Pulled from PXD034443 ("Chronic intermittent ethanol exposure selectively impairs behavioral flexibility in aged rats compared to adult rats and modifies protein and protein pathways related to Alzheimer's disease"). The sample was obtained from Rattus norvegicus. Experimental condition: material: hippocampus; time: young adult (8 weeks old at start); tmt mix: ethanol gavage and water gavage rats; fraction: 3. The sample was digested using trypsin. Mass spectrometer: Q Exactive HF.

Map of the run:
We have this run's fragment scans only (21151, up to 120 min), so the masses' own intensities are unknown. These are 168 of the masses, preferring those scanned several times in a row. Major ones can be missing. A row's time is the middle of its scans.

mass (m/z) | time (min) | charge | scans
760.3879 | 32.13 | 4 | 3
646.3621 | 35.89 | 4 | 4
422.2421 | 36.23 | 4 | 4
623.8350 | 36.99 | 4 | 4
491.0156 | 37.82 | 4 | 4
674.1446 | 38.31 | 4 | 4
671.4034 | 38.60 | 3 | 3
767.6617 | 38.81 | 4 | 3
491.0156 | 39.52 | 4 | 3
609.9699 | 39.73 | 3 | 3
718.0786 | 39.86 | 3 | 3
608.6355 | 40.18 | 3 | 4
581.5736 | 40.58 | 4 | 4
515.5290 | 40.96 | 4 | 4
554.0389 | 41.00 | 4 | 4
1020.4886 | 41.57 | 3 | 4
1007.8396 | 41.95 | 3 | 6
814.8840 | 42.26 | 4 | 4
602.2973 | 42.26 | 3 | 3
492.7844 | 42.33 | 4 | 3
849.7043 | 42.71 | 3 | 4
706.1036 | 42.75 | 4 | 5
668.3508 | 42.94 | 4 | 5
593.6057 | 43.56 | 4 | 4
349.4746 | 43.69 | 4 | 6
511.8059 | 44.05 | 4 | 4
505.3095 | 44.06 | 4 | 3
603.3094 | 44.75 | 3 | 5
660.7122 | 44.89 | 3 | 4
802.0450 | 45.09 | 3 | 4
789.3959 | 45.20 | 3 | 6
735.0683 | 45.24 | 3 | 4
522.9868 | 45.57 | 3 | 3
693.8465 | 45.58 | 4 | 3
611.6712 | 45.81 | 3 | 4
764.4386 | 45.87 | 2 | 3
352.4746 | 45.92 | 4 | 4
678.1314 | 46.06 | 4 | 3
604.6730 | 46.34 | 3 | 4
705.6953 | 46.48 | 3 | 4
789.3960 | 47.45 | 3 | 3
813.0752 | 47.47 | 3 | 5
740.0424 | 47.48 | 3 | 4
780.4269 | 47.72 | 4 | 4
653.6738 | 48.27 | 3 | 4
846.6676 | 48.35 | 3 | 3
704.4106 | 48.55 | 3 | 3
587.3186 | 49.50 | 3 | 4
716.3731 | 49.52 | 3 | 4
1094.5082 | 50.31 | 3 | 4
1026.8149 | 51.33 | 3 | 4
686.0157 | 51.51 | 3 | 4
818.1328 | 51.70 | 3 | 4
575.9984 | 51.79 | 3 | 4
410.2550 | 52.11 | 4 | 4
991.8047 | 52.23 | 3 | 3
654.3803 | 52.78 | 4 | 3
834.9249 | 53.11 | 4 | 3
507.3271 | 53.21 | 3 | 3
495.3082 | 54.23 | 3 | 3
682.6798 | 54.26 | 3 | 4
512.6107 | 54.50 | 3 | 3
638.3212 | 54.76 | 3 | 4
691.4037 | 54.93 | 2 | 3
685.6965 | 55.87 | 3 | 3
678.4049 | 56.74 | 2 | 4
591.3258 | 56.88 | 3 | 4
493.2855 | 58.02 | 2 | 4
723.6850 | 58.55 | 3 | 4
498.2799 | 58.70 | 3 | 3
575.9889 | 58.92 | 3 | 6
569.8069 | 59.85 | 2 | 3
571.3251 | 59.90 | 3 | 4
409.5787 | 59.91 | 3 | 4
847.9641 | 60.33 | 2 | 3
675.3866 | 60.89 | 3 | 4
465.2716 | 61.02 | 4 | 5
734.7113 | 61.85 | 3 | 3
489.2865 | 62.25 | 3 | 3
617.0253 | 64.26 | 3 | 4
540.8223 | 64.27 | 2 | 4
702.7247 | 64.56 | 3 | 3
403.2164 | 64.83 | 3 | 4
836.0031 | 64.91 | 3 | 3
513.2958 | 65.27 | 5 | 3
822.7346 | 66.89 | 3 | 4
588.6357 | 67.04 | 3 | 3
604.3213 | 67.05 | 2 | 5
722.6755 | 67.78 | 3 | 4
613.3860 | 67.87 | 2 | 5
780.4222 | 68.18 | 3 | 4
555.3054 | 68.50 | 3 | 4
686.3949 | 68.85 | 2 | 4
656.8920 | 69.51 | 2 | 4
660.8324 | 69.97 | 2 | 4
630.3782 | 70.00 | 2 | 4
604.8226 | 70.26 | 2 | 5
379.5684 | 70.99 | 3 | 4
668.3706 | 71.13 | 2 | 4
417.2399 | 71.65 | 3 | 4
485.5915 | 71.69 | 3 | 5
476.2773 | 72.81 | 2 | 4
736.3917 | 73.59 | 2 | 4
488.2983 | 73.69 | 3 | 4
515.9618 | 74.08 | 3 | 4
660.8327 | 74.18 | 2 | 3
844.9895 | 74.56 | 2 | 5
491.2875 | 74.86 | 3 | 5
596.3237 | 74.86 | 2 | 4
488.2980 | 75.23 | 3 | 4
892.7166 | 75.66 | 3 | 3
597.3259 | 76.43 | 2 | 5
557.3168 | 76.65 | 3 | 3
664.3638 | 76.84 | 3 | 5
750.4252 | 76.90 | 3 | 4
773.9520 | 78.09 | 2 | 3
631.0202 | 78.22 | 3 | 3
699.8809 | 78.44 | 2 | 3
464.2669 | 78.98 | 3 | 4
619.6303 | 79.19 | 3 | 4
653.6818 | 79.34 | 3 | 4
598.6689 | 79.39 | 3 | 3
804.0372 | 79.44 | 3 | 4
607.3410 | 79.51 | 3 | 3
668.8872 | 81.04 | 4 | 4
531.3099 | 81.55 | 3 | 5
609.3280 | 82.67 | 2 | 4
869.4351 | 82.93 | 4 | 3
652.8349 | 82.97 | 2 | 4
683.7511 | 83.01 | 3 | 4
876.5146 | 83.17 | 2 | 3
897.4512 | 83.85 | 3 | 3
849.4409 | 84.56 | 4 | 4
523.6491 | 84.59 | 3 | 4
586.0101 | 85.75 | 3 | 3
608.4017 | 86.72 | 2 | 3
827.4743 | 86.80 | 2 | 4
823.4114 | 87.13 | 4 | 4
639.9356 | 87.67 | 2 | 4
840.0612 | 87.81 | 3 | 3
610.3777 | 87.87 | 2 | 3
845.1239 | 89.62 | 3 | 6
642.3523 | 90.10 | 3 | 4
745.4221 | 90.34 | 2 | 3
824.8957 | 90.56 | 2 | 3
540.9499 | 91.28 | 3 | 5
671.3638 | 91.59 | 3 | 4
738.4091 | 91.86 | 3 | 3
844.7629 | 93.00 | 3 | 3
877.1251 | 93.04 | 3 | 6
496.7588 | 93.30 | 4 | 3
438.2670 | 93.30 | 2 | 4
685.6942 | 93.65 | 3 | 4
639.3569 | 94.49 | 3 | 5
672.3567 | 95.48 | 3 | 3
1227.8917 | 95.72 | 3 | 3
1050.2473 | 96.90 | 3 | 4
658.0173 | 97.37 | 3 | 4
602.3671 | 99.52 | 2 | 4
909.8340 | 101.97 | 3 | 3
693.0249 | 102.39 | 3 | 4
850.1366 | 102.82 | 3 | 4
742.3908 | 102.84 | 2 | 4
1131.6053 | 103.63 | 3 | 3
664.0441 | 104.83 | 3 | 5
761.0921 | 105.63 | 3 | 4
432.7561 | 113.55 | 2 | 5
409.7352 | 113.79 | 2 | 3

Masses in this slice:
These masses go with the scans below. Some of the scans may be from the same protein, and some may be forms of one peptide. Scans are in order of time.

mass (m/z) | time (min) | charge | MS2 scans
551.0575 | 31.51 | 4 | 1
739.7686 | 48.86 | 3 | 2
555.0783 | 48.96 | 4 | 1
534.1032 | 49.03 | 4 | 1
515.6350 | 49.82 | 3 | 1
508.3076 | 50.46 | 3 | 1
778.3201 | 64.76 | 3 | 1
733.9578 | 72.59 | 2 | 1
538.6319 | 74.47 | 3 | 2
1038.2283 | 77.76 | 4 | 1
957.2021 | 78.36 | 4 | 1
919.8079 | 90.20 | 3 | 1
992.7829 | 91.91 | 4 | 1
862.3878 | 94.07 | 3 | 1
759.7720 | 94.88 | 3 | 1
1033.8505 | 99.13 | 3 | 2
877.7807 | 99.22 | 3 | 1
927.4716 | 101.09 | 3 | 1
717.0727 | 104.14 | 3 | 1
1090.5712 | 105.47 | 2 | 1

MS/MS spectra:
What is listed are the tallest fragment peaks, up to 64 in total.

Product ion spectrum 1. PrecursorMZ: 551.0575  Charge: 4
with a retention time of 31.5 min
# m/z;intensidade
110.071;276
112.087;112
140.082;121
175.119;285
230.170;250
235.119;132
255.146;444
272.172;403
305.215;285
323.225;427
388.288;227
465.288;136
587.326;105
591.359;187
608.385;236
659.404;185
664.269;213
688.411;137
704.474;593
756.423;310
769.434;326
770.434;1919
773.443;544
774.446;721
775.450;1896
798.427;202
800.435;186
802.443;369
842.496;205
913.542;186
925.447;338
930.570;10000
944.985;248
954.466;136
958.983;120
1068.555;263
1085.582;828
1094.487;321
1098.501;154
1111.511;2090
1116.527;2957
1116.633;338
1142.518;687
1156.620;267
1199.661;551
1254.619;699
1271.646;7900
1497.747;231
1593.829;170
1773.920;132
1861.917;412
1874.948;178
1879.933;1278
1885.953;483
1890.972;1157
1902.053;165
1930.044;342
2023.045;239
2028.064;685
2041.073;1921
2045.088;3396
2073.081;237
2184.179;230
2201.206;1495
Candidate: [TMTpro]-FRPHQDADPEK[TMTpro]PR, probability 0.99
Protein: hyaluronoglucosaminidase (Cemip2, A0A0G2JZA7)
Fragment assignments: 110.071 = imm(H), 112.087 = imm(R-17), 175.119 = y1, 235.119 = int(PH), 255.146 = y2-17, 272.172 = y2, 305.215 = tag ion, 591.359 = b2-17, 608.385 = b2, 659.404 = int(PEK[TMTpro]), 664.269 = int(PHQDAD), 688.411 = b3-17, 704.474 = y3, 842.496 = b4, 913.542 = y5-17, 930.570 = y5, 1068.555 = b6-17, 1085.582 = b6, 1116.633 = y7, 1156.620 = b7, 1254.619 = b8-17, 1271.646 = b8, 1497.747 = b10, 1593.829 = y11, 1902.053 = a11, 1930.044 = b11, 2201.206 = p

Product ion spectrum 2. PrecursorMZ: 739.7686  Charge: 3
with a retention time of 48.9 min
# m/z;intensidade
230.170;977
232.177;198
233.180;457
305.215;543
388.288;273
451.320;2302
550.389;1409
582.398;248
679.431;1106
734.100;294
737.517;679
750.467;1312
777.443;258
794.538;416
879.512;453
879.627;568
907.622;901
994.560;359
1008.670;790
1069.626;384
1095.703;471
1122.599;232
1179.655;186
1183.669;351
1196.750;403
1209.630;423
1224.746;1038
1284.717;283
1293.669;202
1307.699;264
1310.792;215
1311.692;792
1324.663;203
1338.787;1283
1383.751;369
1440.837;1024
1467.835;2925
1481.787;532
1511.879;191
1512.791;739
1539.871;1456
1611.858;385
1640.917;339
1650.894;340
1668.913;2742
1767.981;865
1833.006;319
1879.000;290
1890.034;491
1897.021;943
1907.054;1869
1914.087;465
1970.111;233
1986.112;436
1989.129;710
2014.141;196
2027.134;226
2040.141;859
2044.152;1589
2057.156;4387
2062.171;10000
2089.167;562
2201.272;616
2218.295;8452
Candidate: [TMTpro]-K[TMTpro]GITSENEAEVK[TMTpro], probability 0.99
Protein: Wolframin ER transmembrane glycoprotein (Wfs1, E9PT53)
Fragment assignments: 305.215 = tag ion, 451.320 = y1, 550.389 = y2, 679.431 = y3, 734.100 = p-17^3, 737.517 = b1, 750.467 = y4, 794.538 = b2, 879.512 = y5, 879.627 = a3, 907.622 = b3, 1008.670 = b4, 1095.703 = b5, 1122.599 = y7, 1196.750 = a6, 1209.630 = y8, 1224.746 = b6, 1310.792 = a7, 1338.787 = b7, 1467.835 = b8, 1650.894 = b10-17

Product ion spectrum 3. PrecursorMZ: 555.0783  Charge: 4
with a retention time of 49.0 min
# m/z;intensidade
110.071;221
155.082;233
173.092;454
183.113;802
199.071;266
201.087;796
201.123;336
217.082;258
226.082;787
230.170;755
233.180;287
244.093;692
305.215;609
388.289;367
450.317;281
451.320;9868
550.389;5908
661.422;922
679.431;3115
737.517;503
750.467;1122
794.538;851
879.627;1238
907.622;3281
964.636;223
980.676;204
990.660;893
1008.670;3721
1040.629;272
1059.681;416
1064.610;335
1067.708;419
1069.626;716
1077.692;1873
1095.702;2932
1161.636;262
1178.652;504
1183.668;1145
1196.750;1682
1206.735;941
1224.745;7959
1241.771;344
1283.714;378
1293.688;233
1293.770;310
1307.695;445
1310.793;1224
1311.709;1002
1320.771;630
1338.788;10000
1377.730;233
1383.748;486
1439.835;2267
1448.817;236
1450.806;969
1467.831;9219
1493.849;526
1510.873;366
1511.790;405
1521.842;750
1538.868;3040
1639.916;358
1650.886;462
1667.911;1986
The same neutral mass as scan 2, in a different charge state and at about the same time. Recurring here: that scan's b5, b6, b7, b8, y1, y2, y3 and y4.
Candidate: [TMTpro]-K[TMTpro]GITSENEAEVK[TMTpro], probability 0.99
Protein: Wolframin ER transmembrane glycoprotein (Wfs1, E9PT53)
Fragment assignments: 173.092 = int(EA-28), 199.071 = int(SE-18), 201.087 = int(EA), 217.082 = int(SE), 226.082 = int(EN-18), 244.093 = int(EN), 305.215 = tag ion, 451.320 = y1, 550.389 = y2, 661.422 = y3-18, 679.431 = y3, 737.517 = b1, 750.467 = y4, 794.538 = b2, 879.627 = a3, 907.622 = b3, 980.676 = a4, 990.660 = b4-18, 1008.670 = b4, 1067.708 = a5, 1077.692 = b5-18, 1095.702 = b5, 1196.750 = a6, 1206.735 = b6-18, 1224.745 = b6, 1310.793 = a7, 1320.771 = b7-18, 1338.788 = b7, 1439.835 = a8, 1450.806 = b8-17, 1467.831 = b8, 1510.873 = a9, 1521.842 = b9-17, 1538.868 = b9, 1639.916 = a10, 1650.886 = b10-17, 1667.911 = b10

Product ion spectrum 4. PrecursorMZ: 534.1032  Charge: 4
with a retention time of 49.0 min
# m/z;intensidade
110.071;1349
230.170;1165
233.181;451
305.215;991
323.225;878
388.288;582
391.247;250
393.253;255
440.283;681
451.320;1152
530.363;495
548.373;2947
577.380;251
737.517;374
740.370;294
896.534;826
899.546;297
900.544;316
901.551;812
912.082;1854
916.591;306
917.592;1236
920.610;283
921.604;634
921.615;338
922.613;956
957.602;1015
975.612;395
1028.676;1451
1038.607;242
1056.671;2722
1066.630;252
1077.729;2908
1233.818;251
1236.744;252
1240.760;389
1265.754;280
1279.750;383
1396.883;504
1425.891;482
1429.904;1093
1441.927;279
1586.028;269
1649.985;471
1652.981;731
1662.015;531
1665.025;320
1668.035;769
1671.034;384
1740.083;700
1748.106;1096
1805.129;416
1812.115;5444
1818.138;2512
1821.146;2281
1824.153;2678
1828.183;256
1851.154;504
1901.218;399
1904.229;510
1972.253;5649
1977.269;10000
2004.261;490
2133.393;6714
Candidate: [TMTpro]-K[TMTpro]YGVPK[TMTpro]PK[TMTpro], probability 0.99
Protein: HECT domain E3 ubiquitin protein ligase 4 (Hectd4, A0A8I5ZZM0)
Fragment assignments: 305.215 = tag ion, 451.320 = y1, 530.363 = y2-18, 548.373 = y2, 737.517 = b1, 957.602 = b3, 1028.676 = a4, 1056.671 = b4, 1077.729 = y4, 1233.818 = y6, 1396.883 = y7, 1586.028 = b6, 2133.393 = p

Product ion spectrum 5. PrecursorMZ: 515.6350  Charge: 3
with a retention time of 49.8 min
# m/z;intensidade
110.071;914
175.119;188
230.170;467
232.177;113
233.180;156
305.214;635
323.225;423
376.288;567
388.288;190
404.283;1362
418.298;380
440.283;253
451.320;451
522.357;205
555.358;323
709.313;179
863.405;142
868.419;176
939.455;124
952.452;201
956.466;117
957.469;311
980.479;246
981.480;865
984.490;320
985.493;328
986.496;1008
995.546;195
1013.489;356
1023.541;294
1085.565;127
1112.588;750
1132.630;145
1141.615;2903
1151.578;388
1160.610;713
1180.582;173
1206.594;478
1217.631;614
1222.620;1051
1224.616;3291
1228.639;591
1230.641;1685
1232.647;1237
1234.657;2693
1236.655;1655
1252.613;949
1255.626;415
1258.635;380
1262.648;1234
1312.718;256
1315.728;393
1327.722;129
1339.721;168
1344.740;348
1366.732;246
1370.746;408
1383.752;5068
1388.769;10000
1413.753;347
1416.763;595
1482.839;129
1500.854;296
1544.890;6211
Candidate: no reliable match

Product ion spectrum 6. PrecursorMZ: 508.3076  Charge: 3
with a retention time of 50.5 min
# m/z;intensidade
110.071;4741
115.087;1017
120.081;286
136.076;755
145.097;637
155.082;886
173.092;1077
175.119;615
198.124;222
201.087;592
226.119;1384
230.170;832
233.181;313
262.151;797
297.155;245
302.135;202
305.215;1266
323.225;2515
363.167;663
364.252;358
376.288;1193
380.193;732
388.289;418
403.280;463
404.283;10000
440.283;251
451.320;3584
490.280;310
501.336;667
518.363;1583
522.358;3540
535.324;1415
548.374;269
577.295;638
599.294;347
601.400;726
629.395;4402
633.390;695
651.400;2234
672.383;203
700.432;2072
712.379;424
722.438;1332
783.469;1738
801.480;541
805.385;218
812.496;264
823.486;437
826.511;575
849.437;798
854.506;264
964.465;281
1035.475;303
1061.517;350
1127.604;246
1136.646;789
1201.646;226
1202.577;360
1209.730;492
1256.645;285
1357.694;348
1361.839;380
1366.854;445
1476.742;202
Candidate: [TMTpro]-VPQATAEAK[TMTpro], probability 0.99
Protein: Cell cycle exit and neuronal differentiation protein 1 (Cend1, Q5FVI4)
Fragment assignments: 145.097 = int(AT-28), 155.082 = int(AT-18), 173.092 = int(AT), 198.124 = int(PQ-28), 201.087 = int(AE), 226.119 = int(PQ), 297.155 = int(PQA), 302.135 = int(TAE), 305.215 = tag ion, 376.288 = a1, 404.283 = b1, 451.320 = y1, 501.336 = b2, 522.358 = y2, 601.400 = a3, 629.395 = b3, 633.390 = y3-18, 651.400 = y3, 700.432 = b4, 722.438 = y4, 783.469 = b5-18, 801.480 = b5, 823.486 = y5, 854.506 = b6-18

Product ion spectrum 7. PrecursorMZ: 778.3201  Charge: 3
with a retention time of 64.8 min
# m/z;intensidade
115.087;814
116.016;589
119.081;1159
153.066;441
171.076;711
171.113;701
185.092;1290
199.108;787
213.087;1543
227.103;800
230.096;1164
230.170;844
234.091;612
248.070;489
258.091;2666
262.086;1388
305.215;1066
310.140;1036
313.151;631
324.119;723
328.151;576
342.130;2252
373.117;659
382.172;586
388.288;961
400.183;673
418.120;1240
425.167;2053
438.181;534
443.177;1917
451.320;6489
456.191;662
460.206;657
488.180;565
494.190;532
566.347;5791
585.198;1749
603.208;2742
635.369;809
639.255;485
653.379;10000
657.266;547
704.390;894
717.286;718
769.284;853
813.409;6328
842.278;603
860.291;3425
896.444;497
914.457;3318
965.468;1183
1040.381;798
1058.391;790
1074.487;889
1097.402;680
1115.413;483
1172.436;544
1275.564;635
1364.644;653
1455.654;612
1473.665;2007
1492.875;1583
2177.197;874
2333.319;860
Candidate: DPETC[Carbamidomethyl]PC[Carbamidomethyl]PTGGSC[Carbamidomethyl]TC[Carbamidomethyl]SDK[TMTpro], probability 0.99
Protein: Metallothionein-3 (Mt3, P37361)
Fragment assignments: 171.113 = int(PT-28), 185.092 = a2, 199.108 = int(PT), 213.087 = b2, 227.103 = int(PE), 230.096 = int(C[Carbamidomethyl]P-28), 234.091 = int(TC[Carbamidomethyl]-28), 248.070 = int(SC[Carbamidomethyl]), 258.091 = int(C[Carbamidomethyl]P), 262.086 = int(TC[Carbamidomethyl]), 305.215 = tag ion, 310.140 = int(PET-18), 313.151 = int(PTGG), 324.119 = b3-18, 328.151 = int(PET), 342.130 = b3, 400.183 = int(PTGGS), 418.120 = int(C[Carbamidomethyl]PC[Carbamidomethyl]), 425.167 = b4-18, 443.177 = b4, 451.320 = y1, 456.191 = int(PC[Carbamidomethyl]PT), 488.180 = int(PETC[Carbamidomethyl]), 566.347 = y2, 585.198 = b5-18, 603.208 = b5, 635.369 = y3-18, 653.379 = y3, 813.409 = y4, 842.278 = b7-18, 860.291 = b7, 896.444 = y5-18, 914.457 = y5, 1040.381 = b9-18, 1058.391 = b9, 1074.487 = y6, 1097.402 = b10-18, 1115.413 = b10, 1172.436 = b11, 1275.564 = y9, 1455.654 = y11-18, 1473.665 = y11

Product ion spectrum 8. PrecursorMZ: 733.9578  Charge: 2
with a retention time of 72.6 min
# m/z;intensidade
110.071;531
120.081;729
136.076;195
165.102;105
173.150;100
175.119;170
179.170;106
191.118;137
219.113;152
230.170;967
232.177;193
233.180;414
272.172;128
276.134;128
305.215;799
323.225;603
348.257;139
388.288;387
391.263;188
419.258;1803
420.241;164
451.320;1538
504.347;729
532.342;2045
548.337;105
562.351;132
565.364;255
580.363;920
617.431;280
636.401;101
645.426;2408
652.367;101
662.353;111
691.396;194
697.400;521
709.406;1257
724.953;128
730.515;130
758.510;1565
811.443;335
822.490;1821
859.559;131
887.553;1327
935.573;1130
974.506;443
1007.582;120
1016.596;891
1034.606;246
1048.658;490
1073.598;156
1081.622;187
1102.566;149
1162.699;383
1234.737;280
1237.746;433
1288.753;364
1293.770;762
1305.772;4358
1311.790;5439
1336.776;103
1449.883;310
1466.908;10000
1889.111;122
Candidate: [TMTpro]-NIILEEK[TMTpro], probability 0.60; or [TMTpro]-NILLEEK[TMTpro], probability 0.10; or [TMTpro]-NLLLEEK[TMTpro], probability 0.10; or [TMTpro]-NLILEEK[TMTpro], probability 0.10
The sequence fits with Ile and with Leu.
Protein: Signal transducer and activator of transcription (Stat2, Q5XI26)
Fragment assignments for the first candidate: 305.215 = tag ion, 391.263 = a1, 419.258 = b1, 451.320 = y1, 504.347 = a2, 532.342 = b2, 562.351 = y2-18, 580.363 = y2, 617.431 = a3, 645.426 = b3, 691.396 = y3-18, 709.406 = y3, 724.953 = p-18^2, 730.515 = a4, 758.510 = b4, 822.490 = y4, 859.559 = a5, 887.553 = b5, 935.573 = y5, 1016.596 = b6, 1048.658 = y6, 1466.908 = p

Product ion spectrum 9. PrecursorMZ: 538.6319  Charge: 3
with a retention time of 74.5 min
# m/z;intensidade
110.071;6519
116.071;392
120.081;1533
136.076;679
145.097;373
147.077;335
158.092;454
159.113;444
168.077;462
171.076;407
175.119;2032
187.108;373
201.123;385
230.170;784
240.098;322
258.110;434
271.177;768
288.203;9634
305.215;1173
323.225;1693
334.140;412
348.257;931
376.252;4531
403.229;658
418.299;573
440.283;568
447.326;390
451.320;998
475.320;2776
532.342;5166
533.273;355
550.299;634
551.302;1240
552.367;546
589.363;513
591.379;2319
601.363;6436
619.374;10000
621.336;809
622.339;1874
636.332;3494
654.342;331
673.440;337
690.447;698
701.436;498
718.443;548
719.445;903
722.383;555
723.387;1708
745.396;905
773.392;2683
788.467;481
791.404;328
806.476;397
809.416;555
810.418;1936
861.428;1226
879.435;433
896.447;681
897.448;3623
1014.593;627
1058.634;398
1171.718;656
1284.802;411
Candidate: [TMTpro]-AVGSVSSTAFDIR, probability 0.99
Protein: Clustered mitochondria protein homolog (Cluh, A0A0U1RRV5)
Fragment assignments: 120.081 = imm(F), 158.092 = y1-17, 159.113 = int(SV-28), 175.119 = y1, 187.108 = int(SV), 271.177 = y2-17, 288.203 = y2, 305.215 = tag ion, 334.140 = int(AFD), 348.257 = a1, 376.252 = b1, 403.229 = y3, 447.326 = a2, 475.320 = b2, 532.342 = b3, 533.273 = y4-17, 550.299 = y4, 591.379 = a4, 601.363 = b4-18, 619.374 = b4, 621.336 = y5, 690.447 = a5, 718.443 = b5, 722.383 = y6, 791.404 = y7-18, 809.416 = y7, 896.447 = y8

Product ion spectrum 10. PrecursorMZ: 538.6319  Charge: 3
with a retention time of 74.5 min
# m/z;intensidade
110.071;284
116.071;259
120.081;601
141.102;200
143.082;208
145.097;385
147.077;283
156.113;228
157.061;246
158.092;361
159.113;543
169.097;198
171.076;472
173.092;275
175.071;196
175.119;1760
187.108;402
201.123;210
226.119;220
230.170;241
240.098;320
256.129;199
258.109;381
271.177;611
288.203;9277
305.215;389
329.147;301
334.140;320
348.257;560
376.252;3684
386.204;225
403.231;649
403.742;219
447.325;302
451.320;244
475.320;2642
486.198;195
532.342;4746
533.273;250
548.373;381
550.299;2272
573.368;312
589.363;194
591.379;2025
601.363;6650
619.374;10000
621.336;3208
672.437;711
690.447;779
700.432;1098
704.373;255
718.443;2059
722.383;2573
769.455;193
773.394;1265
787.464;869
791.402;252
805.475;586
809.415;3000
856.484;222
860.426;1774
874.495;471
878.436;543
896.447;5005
The same precursor as scan 9 and at about the same time. Recurring here: scan 9's y1, y2, y3, y4, y5, y6, y7 and y8.
Candidate: [TMTpro]-AVGSVSSTAFDIR, probability 0.99
Protein: Clustered mitochondria protein homolog (Cluh, A0A0U1RRV5)
Fragment assignments: 120.081 = imm(F), 145.097 = int(TA-28), 147.077 = int(SS-28), 157.061 = int(SS-18), 158.092 = y1-17, 159.113 = int(SV-28), 169.097 = int(SV-18), 173.092 = int(TA), 175.071 = int(SS), 175.119 = y1, 187.108 = int(SV), 271.177 = y2-17, 288.203 = y2, 305.215 = tag ion, 334.140 = int(AFD), 348.257 = a1, 376.252 = b1, 386.204 = y3-17, 403.231 = y3, 447.325 = a2, 475.320 = b2, 532.342 = b3, 533.273 = y4-17, 550.299 = y4, 591.379 = a4, 601.363 = b4-18, 619.374 = b4, 621.336 = y5, 690.447 = a5, 700.432 = b5-18, 704.373 = y6-18, 718.443 = b5, 722.383 = y6, 787.464 = b6-18, 791.402 = y7-18, 805.475 = b6, 809.415 = y7, 874.495 = b7-18, 878.436 = y8-18, 896.447 = y8

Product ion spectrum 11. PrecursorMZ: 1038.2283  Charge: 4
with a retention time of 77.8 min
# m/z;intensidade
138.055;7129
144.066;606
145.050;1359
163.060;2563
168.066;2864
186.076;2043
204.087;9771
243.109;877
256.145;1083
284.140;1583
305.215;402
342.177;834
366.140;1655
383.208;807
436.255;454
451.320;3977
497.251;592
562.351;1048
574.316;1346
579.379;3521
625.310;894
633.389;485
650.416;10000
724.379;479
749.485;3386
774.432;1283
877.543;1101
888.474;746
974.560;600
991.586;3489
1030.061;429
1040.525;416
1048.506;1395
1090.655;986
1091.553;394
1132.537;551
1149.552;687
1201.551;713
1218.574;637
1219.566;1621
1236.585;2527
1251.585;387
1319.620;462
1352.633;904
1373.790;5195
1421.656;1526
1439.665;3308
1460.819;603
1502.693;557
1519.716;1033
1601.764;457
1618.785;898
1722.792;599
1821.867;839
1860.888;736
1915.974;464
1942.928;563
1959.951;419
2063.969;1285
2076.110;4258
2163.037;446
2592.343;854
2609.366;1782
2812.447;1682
Candidate: [TMTpro]-GPDLSN[Glycan:HexNAc2Hex7]C[Carbamidomethyl]TSPWVNQVAQK[TMTpro], probability 0.90
Protein: Adhesion G protein-coupled receptor L1 (Adgrl1, O88917)
Fragment assignments: 138.055 = HexNAc fragment, 144.066 = HexNAc fragment, 168.066 = HexNAc-2H2O, 186.076 = HexNAc-H2O, 204.087 = HexNAc, 243.109 = int(NQ), 256.145 = int(PW-28), 284.140 = int(PW), 305.215 = tag ion, 342.177 = int(VNQ), 366.140 = HexHexNAc, 383.208 = int(PWV), 451.320 = y1, 497.251 = int(PWVN), 562.351 = y2-17, 574.316 = b3, 579.379 = y2, 625.310 = int(PWVNQ), 633.389 = y3-17, 650.416 = y3, 724.379 = int(PWVNQV), 749.485 = y4, 774.432 = b5, 877.543 = y5, 888.474 = b6, 974.560 = y6-17, 991.586 = y6, 1048.506 = b7, 1090.655 = y7, 1132.537 = b8-17, 1149.552 = b8, 1218.574 = b9-18, 1219.566 = b9-17, 1236.585 = b9, 1373.790 = y9, 1460.819 = y10, 1502.693 = b11-17, 1519.716 = b11, 1601.764 = b12-17, 1618.785 = b12, 1860.888 = b14, 1942.928 = b15-17, 1959.951 = b15, 2609.366 = Y0, 2812.447 = Y1

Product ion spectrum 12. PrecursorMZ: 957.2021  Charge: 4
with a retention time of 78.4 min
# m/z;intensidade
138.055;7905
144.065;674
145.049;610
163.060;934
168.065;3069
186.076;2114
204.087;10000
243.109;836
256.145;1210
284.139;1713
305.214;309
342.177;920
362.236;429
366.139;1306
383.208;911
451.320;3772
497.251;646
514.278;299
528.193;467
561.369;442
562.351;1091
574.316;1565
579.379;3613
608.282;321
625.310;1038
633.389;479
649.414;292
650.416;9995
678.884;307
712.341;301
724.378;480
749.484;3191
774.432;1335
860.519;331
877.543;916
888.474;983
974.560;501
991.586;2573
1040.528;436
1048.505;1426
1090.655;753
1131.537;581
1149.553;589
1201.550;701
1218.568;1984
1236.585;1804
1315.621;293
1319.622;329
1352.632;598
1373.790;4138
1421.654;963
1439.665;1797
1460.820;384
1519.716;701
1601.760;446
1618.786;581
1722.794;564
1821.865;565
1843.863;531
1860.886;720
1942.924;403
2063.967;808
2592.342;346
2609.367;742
Candidate: no peptide assigned

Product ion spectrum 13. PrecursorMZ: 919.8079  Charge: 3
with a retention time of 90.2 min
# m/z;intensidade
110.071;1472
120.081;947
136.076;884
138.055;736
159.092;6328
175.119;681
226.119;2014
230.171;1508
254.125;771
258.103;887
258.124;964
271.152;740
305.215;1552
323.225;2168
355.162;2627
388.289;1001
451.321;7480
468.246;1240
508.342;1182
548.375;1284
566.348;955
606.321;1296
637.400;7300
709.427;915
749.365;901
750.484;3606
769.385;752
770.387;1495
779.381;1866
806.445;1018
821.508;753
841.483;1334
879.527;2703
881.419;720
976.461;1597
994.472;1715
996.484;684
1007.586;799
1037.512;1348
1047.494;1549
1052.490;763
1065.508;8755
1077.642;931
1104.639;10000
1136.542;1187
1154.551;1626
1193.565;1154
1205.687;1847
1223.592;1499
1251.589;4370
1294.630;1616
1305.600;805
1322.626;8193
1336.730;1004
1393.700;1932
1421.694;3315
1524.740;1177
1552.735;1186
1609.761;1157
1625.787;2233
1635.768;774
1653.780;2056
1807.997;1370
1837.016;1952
Candidate: NRPPGAADNTAWAVMTPQELWK[TMTpro], probability 0.99
Protein: Clustered mitochondria protein homolog (Cluh, A0A0U1RRV5)
Fragment assignments: 159.092 = imm(W), 226.119 = int(PQ), 254.125 = b2-17, 258.124 = int(AW), 271.152 = b2, 305.215 = tag ion, 355.162 = int(PQE), 451.321 = y1, 468.246 = int(PQEL), 637.400 = y2, 750.484 = y3, 779.381 = b8, 879.527 = y4, 976.461 = b10-18, 994.472 = b10, 1007.586 = y5, 1037.512 = a11, 1047.494 = b11-18, 1065.508 = b11, 1104.639 = y6, 1205.687 = y7, 1223.592 = a12, 1251.589 = b12, 1294.630 = a13, 1305.600 = b13-17, 1322.626 = b13, 1336.730 = y8, 1393.700 = a14, 1421.694 = b14, 1524.740 = a15, 1552.735 = b15, 1625.787 = a16, 1635.768 = b16-18, 1653.780 = b16

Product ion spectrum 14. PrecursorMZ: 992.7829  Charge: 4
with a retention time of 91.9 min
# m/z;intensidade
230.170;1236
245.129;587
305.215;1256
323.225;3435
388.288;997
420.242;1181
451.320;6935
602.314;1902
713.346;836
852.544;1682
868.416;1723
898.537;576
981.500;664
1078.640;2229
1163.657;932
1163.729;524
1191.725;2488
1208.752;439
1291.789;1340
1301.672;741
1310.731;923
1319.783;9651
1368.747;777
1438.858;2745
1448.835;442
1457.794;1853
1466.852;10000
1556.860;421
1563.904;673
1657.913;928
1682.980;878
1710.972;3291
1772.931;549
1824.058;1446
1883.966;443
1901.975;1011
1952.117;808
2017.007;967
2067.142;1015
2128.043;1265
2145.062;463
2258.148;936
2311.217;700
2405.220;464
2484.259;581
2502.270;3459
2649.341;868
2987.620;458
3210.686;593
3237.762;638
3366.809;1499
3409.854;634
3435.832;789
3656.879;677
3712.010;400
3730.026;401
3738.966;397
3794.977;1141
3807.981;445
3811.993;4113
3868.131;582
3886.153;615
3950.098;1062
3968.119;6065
Candidate: not identified

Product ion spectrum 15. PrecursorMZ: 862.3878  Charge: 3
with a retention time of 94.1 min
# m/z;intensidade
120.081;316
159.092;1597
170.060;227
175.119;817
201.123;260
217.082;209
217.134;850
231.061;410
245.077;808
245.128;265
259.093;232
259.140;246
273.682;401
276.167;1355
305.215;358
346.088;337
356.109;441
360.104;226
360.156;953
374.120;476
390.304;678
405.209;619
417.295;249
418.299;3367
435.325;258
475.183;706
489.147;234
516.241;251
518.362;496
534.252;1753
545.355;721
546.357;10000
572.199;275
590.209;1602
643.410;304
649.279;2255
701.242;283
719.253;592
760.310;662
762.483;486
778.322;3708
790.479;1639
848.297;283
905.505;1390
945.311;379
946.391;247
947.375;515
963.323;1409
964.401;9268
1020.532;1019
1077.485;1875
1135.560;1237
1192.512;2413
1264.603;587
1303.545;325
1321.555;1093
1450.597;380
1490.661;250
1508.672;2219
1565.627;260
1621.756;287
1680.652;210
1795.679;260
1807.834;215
Candidate: [TMTpro]-IQPFDDDEEDIWEDEETR, probability 0.99
Protein: Protein phosphatase 6, regulatory subunit 2 (Ppp6r2, A0A0G2JV49)
Fragment assignments: 120.081 = imm(F), 159.092 = imm(W), 175.119 = y1, 217.082 = int(DE-28), 217.134 = int(PF-28), 231.061 = int(DD), 245.077 = int(DE), 245.128 = int(PF), 259.093 = int(EE), 259.140 = y2-17, 276.167 = y2, 305.215 = tag ion, 346.088 = int(DDD), 356.109 = int(DEE-18), 360.104 = int(DDE), 360.156 = int(PFD), 374.120 = int(DEE), 390.304 = a1, 405.209 = y3, 418.299 = b1, 475.183 = int(PFDD), 489.147 = int(DDEE), 516.241 = y4-18, 518.362 = a2, 534.252 = y4, 546.357 = b2, 590.209 = int(PFDDD), 643.410 = b3, 649.279 = y5, 719.253 = int(PFDDDE), 760.310 = y6-18, 762.483 = a4, 778.322 = y6, 790.479 = b4, 905.505 = b5, 946.391 = y7-18, 947.375 = y7-17, 964.401 = y7, 1020.532 = b6, 1077.485 = y8, 1135.560 = b7, 1192.512 = y9, 1264.603 = b8, 1303.545 = y10-18, 1321.555 = y10, 1450.597 = y11, 1490.661 = b10-18, 1508.672 = b10, 1565.627 = y12, 1621.756 = b11, 1680.652 = y13, 1795.679 = y14, 1807.834 = b12

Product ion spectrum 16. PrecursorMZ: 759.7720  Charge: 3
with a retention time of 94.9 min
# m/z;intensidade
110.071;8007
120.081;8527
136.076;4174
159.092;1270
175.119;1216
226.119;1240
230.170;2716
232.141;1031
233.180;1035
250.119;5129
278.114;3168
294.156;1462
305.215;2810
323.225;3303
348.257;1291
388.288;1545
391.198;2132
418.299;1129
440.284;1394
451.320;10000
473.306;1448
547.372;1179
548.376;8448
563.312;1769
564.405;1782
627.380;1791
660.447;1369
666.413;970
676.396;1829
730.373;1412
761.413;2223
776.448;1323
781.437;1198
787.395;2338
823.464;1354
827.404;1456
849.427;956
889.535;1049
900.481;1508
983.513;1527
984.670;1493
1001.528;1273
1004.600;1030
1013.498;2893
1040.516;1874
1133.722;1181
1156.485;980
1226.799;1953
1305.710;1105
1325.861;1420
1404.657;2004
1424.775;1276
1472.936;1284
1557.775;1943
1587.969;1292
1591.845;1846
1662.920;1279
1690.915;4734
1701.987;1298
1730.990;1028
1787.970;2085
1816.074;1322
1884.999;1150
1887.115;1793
Candidate: NYIALDDFVELTK[TMTpro]K[TMTpro], probability 0.99
Protein: Wolframin ER transmembrane glycoprotein (Wfs1, E9PT53)
Fragment assignments: 120.081 = imm(F), 136.076 = imm(Y), 250.119 = a2, 278.114 = b2, 305.215 = tag ion, 391.198 = b3, 451.320 = y1, 984.670 = y3, 1226.799 = y5, 1325.861 = y6, 1472.936 = y7, 1587.969 = y8, 1816.074 = y10, 1887.115 = y11

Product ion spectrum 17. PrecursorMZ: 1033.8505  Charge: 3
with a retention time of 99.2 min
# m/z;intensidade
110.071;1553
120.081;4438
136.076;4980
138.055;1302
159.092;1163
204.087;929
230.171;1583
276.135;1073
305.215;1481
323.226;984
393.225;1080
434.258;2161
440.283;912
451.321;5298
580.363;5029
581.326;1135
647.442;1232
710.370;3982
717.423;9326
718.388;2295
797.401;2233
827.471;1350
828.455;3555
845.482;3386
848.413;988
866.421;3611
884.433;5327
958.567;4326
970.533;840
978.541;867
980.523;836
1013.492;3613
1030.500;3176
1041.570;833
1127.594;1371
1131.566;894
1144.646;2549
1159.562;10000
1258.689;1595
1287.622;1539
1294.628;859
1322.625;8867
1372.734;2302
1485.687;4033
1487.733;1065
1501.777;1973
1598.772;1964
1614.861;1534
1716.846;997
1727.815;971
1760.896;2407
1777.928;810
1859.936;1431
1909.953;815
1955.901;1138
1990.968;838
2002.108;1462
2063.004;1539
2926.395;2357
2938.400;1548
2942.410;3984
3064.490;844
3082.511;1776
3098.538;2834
Candidate: [TMTpro]-EFESSFQYYLENNWLQHEK[TMTpro], probability 0.99
Protein: Small ribosomal subunit protein mS29 (Dap3, A0A0G2K264)
Fragment assignments: 110.071 = imm(H), 120.081 = imm(F), 136.076 = imm(Y), 159.092 = imm(W), 276.135 = int(FQ), 305.215 = tag ion, 434.258 = b1, 451.321 = y1, 580.363 = y2, 581.326 = b2, 710.370 = b3, 717.423 = y3, 797.401 = b4, 827.471 = y4-18, 828.455 = y4-17, 845.482 = y4, 866.421 = b5-18, 884.433 = b5, 958.567 = y5, 1013.492 = b6-18, 1131.566 = a7, 1144.646 = y6, 1159.562 = b7, 1258.689 = y7, 1294.628 = a8, 1322.625 = b8, 1372.734 = y8, 1485.687 = b9, 1501.777 = y9, 1598.772 = b10, 1614.861 = y10, 1727.815 = b11, 1760.896 = y11-17, 1777.928 = y11, 1955.901 = b13

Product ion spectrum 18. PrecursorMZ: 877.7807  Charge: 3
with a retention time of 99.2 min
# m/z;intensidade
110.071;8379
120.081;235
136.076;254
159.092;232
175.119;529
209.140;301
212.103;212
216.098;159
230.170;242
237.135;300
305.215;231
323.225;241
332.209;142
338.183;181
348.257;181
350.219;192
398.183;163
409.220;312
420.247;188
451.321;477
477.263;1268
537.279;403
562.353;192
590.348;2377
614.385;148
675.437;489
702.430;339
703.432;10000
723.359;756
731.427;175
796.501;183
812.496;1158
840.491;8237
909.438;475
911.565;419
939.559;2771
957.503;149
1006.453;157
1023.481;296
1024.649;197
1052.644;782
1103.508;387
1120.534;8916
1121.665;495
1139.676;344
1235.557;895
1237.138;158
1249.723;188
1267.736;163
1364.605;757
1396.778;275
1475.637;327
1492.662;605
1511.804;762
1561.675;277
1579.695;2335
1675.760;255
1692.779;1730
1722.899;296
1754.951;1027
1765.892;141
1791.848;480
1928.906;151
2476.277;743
Candidate: [TMTpro]-GDILHVISQEDPNWWQAYR, probability 0.99
Protein: Protein PALS1 (Pals1, B4F7E7)
Fragment assignments: 110.071 = imm(H), 136.076 = imm(Y), 159.092 = imm(W), 175.119 = y1, 209.140 = int(HV-28), 212.103 = int(PN), 216.098 = int(SQ), 237.135 = int(HV), 305.215 = tag ion, 338.183 = y2, 350.219 = int(LHV), 398.183 = int(PNW), 409.220 = y3, 477.263 = b2, 537.279 = y4, 562.353 = a3, 590.348 = b3, 675.437 = a4, 703.432 = b4, 723.359 = y5, 812.496 = a5, 840.491 = b5, 909.438 = y6, 911.565 = a6, 939.559 = b6, 1006.453 = y7-17, 1023.481 = y7, 1024.649 = a7, 1052.644 = b7, 1103.508 = y8-17, 1120.534 = y8, 1121.665 = b8-18, 1139.676 = b8, 1235.557 = y9, 1249.723 = b9-18, 1267.736 = b9, 1364.605 = y10, 1396.778 = b10, 1475.637 = y11-17, 1492.662 = y11, 1511.804 = b11, 1561.675 = y12-18, 1579.695 = y12, 1675.760 = y13-17, 1692.779 = y13, 1722.899 = b13, 1791.848 = y14, 1928.906 = y15

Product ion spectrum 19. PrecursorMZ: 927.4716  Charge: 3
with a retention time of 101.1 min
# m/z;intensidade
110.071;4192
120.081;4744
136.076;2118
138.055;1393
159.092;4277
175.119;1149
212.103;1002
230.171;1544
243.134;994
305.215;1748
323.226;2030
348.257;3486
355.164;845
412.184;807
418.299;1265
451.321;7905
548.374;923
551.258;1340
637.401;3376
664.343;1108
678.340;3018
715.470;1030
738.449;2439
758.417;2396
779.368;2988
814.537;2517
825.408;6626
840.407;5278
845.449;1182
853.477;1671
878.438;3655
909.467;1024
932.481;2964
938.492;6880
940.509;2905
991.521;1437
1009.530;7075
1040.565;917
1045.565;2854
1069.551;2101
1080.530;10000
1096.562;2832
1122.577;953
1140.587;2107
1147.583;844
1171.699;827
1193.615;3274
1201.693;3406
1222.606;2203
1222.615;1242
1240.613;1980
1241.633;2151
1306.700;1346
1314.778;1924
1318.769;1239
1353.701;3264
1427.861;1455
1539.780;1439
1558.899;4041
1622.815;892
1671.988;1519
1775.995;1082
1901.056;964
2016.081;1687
Candidate: [TMTpro]-SNGDFLASSGLWTAESDTWK[TMTpro], probability 0.99
Protein: Ecotropic viral integration site 2A (Evi2a, A6HH89)
Fragment assignments: 120.081 = imm(F), 159.092 = imm(W), 305.215 = tag ion, 451.321 = y1, 637.401 = y2, 678.340 = b4, 738.449 = y3, 825.408 = b5, 853.477 = y4, 938.492 = b6, 940.509 = y5, 991.521 = b7-18, 1009.530 = b7, 1069.551 = y6, 1096.562 = b8, 1122.577 = y7-18, 1140.587 = y7, 1222.606 = b10-18, 1240.613 = b10, 1241.633 = y8, 1353.701 = b11, 1539.780 = b12, 1622.815 = b13-18

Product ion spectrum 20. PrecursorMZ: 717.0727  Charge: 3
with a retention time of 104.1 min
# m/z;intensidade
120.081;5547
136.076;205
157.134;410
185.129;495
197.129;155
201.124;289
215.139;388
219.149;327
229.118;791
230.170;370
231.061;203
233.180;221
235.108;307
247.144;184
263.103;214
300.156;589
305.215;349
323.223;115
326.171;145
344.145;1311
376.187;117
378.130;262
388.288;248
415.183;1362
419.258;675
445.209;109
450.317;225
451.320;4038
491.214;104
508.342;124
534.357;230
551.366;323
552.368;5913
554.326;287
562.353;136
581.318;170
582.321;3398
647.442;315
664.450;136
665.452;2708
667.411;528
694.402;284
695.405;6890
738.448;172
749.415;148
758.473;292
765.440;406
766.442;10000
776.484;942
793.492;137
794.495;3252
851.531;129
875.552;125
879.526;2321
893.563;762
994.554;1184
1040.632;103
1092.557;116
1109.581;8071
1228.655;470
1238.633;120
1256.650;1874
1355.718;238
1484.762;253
Candidate: [TMTpro]-NYIALDDFVELTK[TMTpro], probability 0.99
Protein: Wolframin ER transmembrane glycoprotein (Wfs1, E9PT53)
Fragment assignments: 120.081 = imm(F), 136.076 = imm(Y), 157.134 = int(IA-28), 185.129 = int(IA), 197.129 = int(LT-18), 201.124 = int(LD-28), 215.139 = int(LT), 219.149 = int(FV-28), 229.118 = int(LD), 231.061 = int(DD), 235.108 = int(DF-28), 247.144 = int(FV), 263.103 = int(DF), 300.156 = int(ALD), 305.215 = tag ion, 344.145 = int(LDD), 376.187 = int(FVE), 378.130 = int(DDF), 415.183 = int(ALDD), 419.258 = b1, 451.320 = y1, 491.214 = int(LDDF), 534.357 = y2-18, 552.368 = y2, 554.326 = a2, 582.321 = b2, 647.442 = y3-18, 665.452 = y3, 667.411 = a3, 695.405 = b3, 738.448 = a4, 749.415 = b4-17, 766.442 = b4, 776.484 = y4-18, 794.495 = y4, 851.531 = a5, 875.552 = y5-18, 879.526 = b5, 893.563 = y5, 994.554 = b6, 1040.632 = y6, 1092.557 = b7-17, 1109.581 = b7, 1228.655 = a8, 1238.633 = b8-18, 1256.650 = b8, 1355.718 = b9, 1484.762 = b10

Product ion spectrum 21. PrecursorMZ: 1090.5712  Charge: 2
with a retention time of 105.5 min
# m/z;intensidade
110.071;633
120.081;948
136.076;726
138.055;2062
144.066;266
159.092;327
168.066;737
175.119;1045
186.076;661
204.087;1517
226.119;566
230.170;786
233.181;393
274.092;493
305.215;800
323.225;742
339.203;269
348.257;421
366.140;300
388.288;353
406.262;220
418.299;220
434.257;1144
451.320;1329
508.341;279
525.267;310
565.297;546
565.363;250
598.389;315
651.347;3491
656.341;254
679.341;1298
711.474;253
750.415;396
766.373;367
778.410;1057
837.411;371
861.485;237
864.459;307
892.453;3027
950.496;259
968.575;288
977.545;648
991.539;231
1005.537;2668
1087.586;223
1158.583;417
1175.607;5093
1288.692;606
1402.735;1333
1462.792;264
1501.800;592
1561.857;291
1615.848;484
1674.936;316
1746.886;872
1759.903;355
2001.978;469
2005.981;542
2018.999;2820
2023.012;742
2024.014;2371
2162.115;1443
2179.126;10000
Candidate: [TMTpro]-EMNVNIPQLADSLFER, probability 0.99
Protein: Phosphatidylinositol-binding clathrin assembly protein (Picalm, O55012)
Fragment assignments: 120.081 = imm(F), 175.119 = y1, 226.119 = int(PQ), 305.215 = tag ion, 339.203 = int(IPQ), 406.262 = a1, 434.257 = b1, 525.267 = int(PQLAD), 565.297 = b2, 651.347 = y5, 679.341 = b3, 750.415 = a4, 766.373 = y6, 778.410 = b4, 837.411 = y7, 864.459 = a5, 892.453 = b5, 950.496 = y8, 977.545 = a6, 1005.537 = b6, 1158.583 = y10-17, 1175.607 = y10, 1288.692 = y11, 1402.735 = y12, 1501.800 = y13, 1615.848 = y14, 1746.886 = y15

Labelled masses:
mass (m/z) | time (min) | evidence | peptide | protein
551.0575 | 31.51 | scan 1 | [TMTpro]-FRPHQDADPEK[TMTpro]PR | Cemip2
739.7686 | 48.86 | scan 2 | [TMTpro]-K[TMTpro]GITSENEAEVK[TMTpro] | Wfs1
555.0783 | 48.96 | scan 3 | [TMTpro]-K[TMTpro]GITSENEAEVK[TMTpro] | Wfs1
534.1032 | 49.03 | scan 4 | [TMTpro]-K[TMTpro]YGVPK[TMTpro]PK[TMTpro] | Hectd4
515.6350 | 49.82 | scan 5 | unknown | -
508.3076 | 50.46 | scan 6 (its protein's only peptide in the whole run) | [TMTpro]-VPQATAEAK[TMTpro] | Cend1 (rests on one peptide)
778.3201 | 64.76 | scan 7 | DPETC[Carbamidomethyl]PC[Carbamidomethyl]PTGGSC[Carbamidomethyl]TC[Carbamidomethyl]SDK[TMTpro] | Mt3
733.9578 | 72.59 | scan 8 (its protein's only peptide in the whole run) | [TMTpro]-NIILEEK[TMTpro] (I or L uncertain) | Stat2 (rests on one peptide)
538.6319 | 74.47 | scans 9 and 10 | [TMTpro]-AVGSVSSTAFDIR | Cluh
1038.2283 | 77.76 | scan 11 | [TMTpro]-GPDLSN[Glycan:HexNAc2Hex7]C[Carbamidomethyl]TSPWVNQVAQK[TMTpro] | Adgrl1
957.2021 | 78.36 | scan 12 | unknown | -
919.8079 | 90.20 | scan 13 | NRPPGAADNTAWAVMTPQELWK[TMTpro] | Cluh
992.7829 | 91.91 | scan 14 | unknown | -
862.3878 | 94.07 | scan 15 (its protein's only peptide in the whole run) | [TMTpro]-IQPFDDDEEDIWEDEETR | Ppp6r2 (rests on one peptide)
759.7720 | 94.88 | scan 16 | NYIALDDFVELTK[TMTpro]K[TMTpro] | Wfs1
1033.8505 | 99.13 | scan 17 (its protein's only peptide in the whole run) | [TMTpro]-EFESSFQYYLENNWLQHEK[TMTpro] | Dap3 (rests on one peptide)
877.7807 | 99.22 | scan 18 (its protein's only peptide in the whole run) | [TMTpro]-GDILHVISQEDPNWWQAYR | Pals1 (rests on one peptide)
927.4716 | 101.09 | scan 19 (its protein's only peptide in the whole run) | [TMTpro]-SNGDFLASSGLWTAESDTWK[TMTpro] | Evi2a (rests on one peptide)
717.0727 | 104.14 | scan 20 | [TMTpro]-NYIALDDFVELTK[TMTpro] | Wfs1
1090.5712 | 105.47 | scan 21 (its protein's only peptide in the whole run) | [TMTpro]-EMNVNIPQLADSLFER | Picalm (rests on one peptide)

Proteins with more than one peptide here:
- Scans 2, 3, 16 and 20: 3 peptides of Wolframin ER transmembrane glycoprotein (Wfs1, E9PT53). These scans cover residues 207-218 and 294-307 of its 943 residues.
- Scans 9, 10 and 13: 2 peptides of Clustered mitochondria protein homolog (Cluh, A0A0U1RRV5). These scans cover residues 744-756 and 915-936 of its 1349 residues.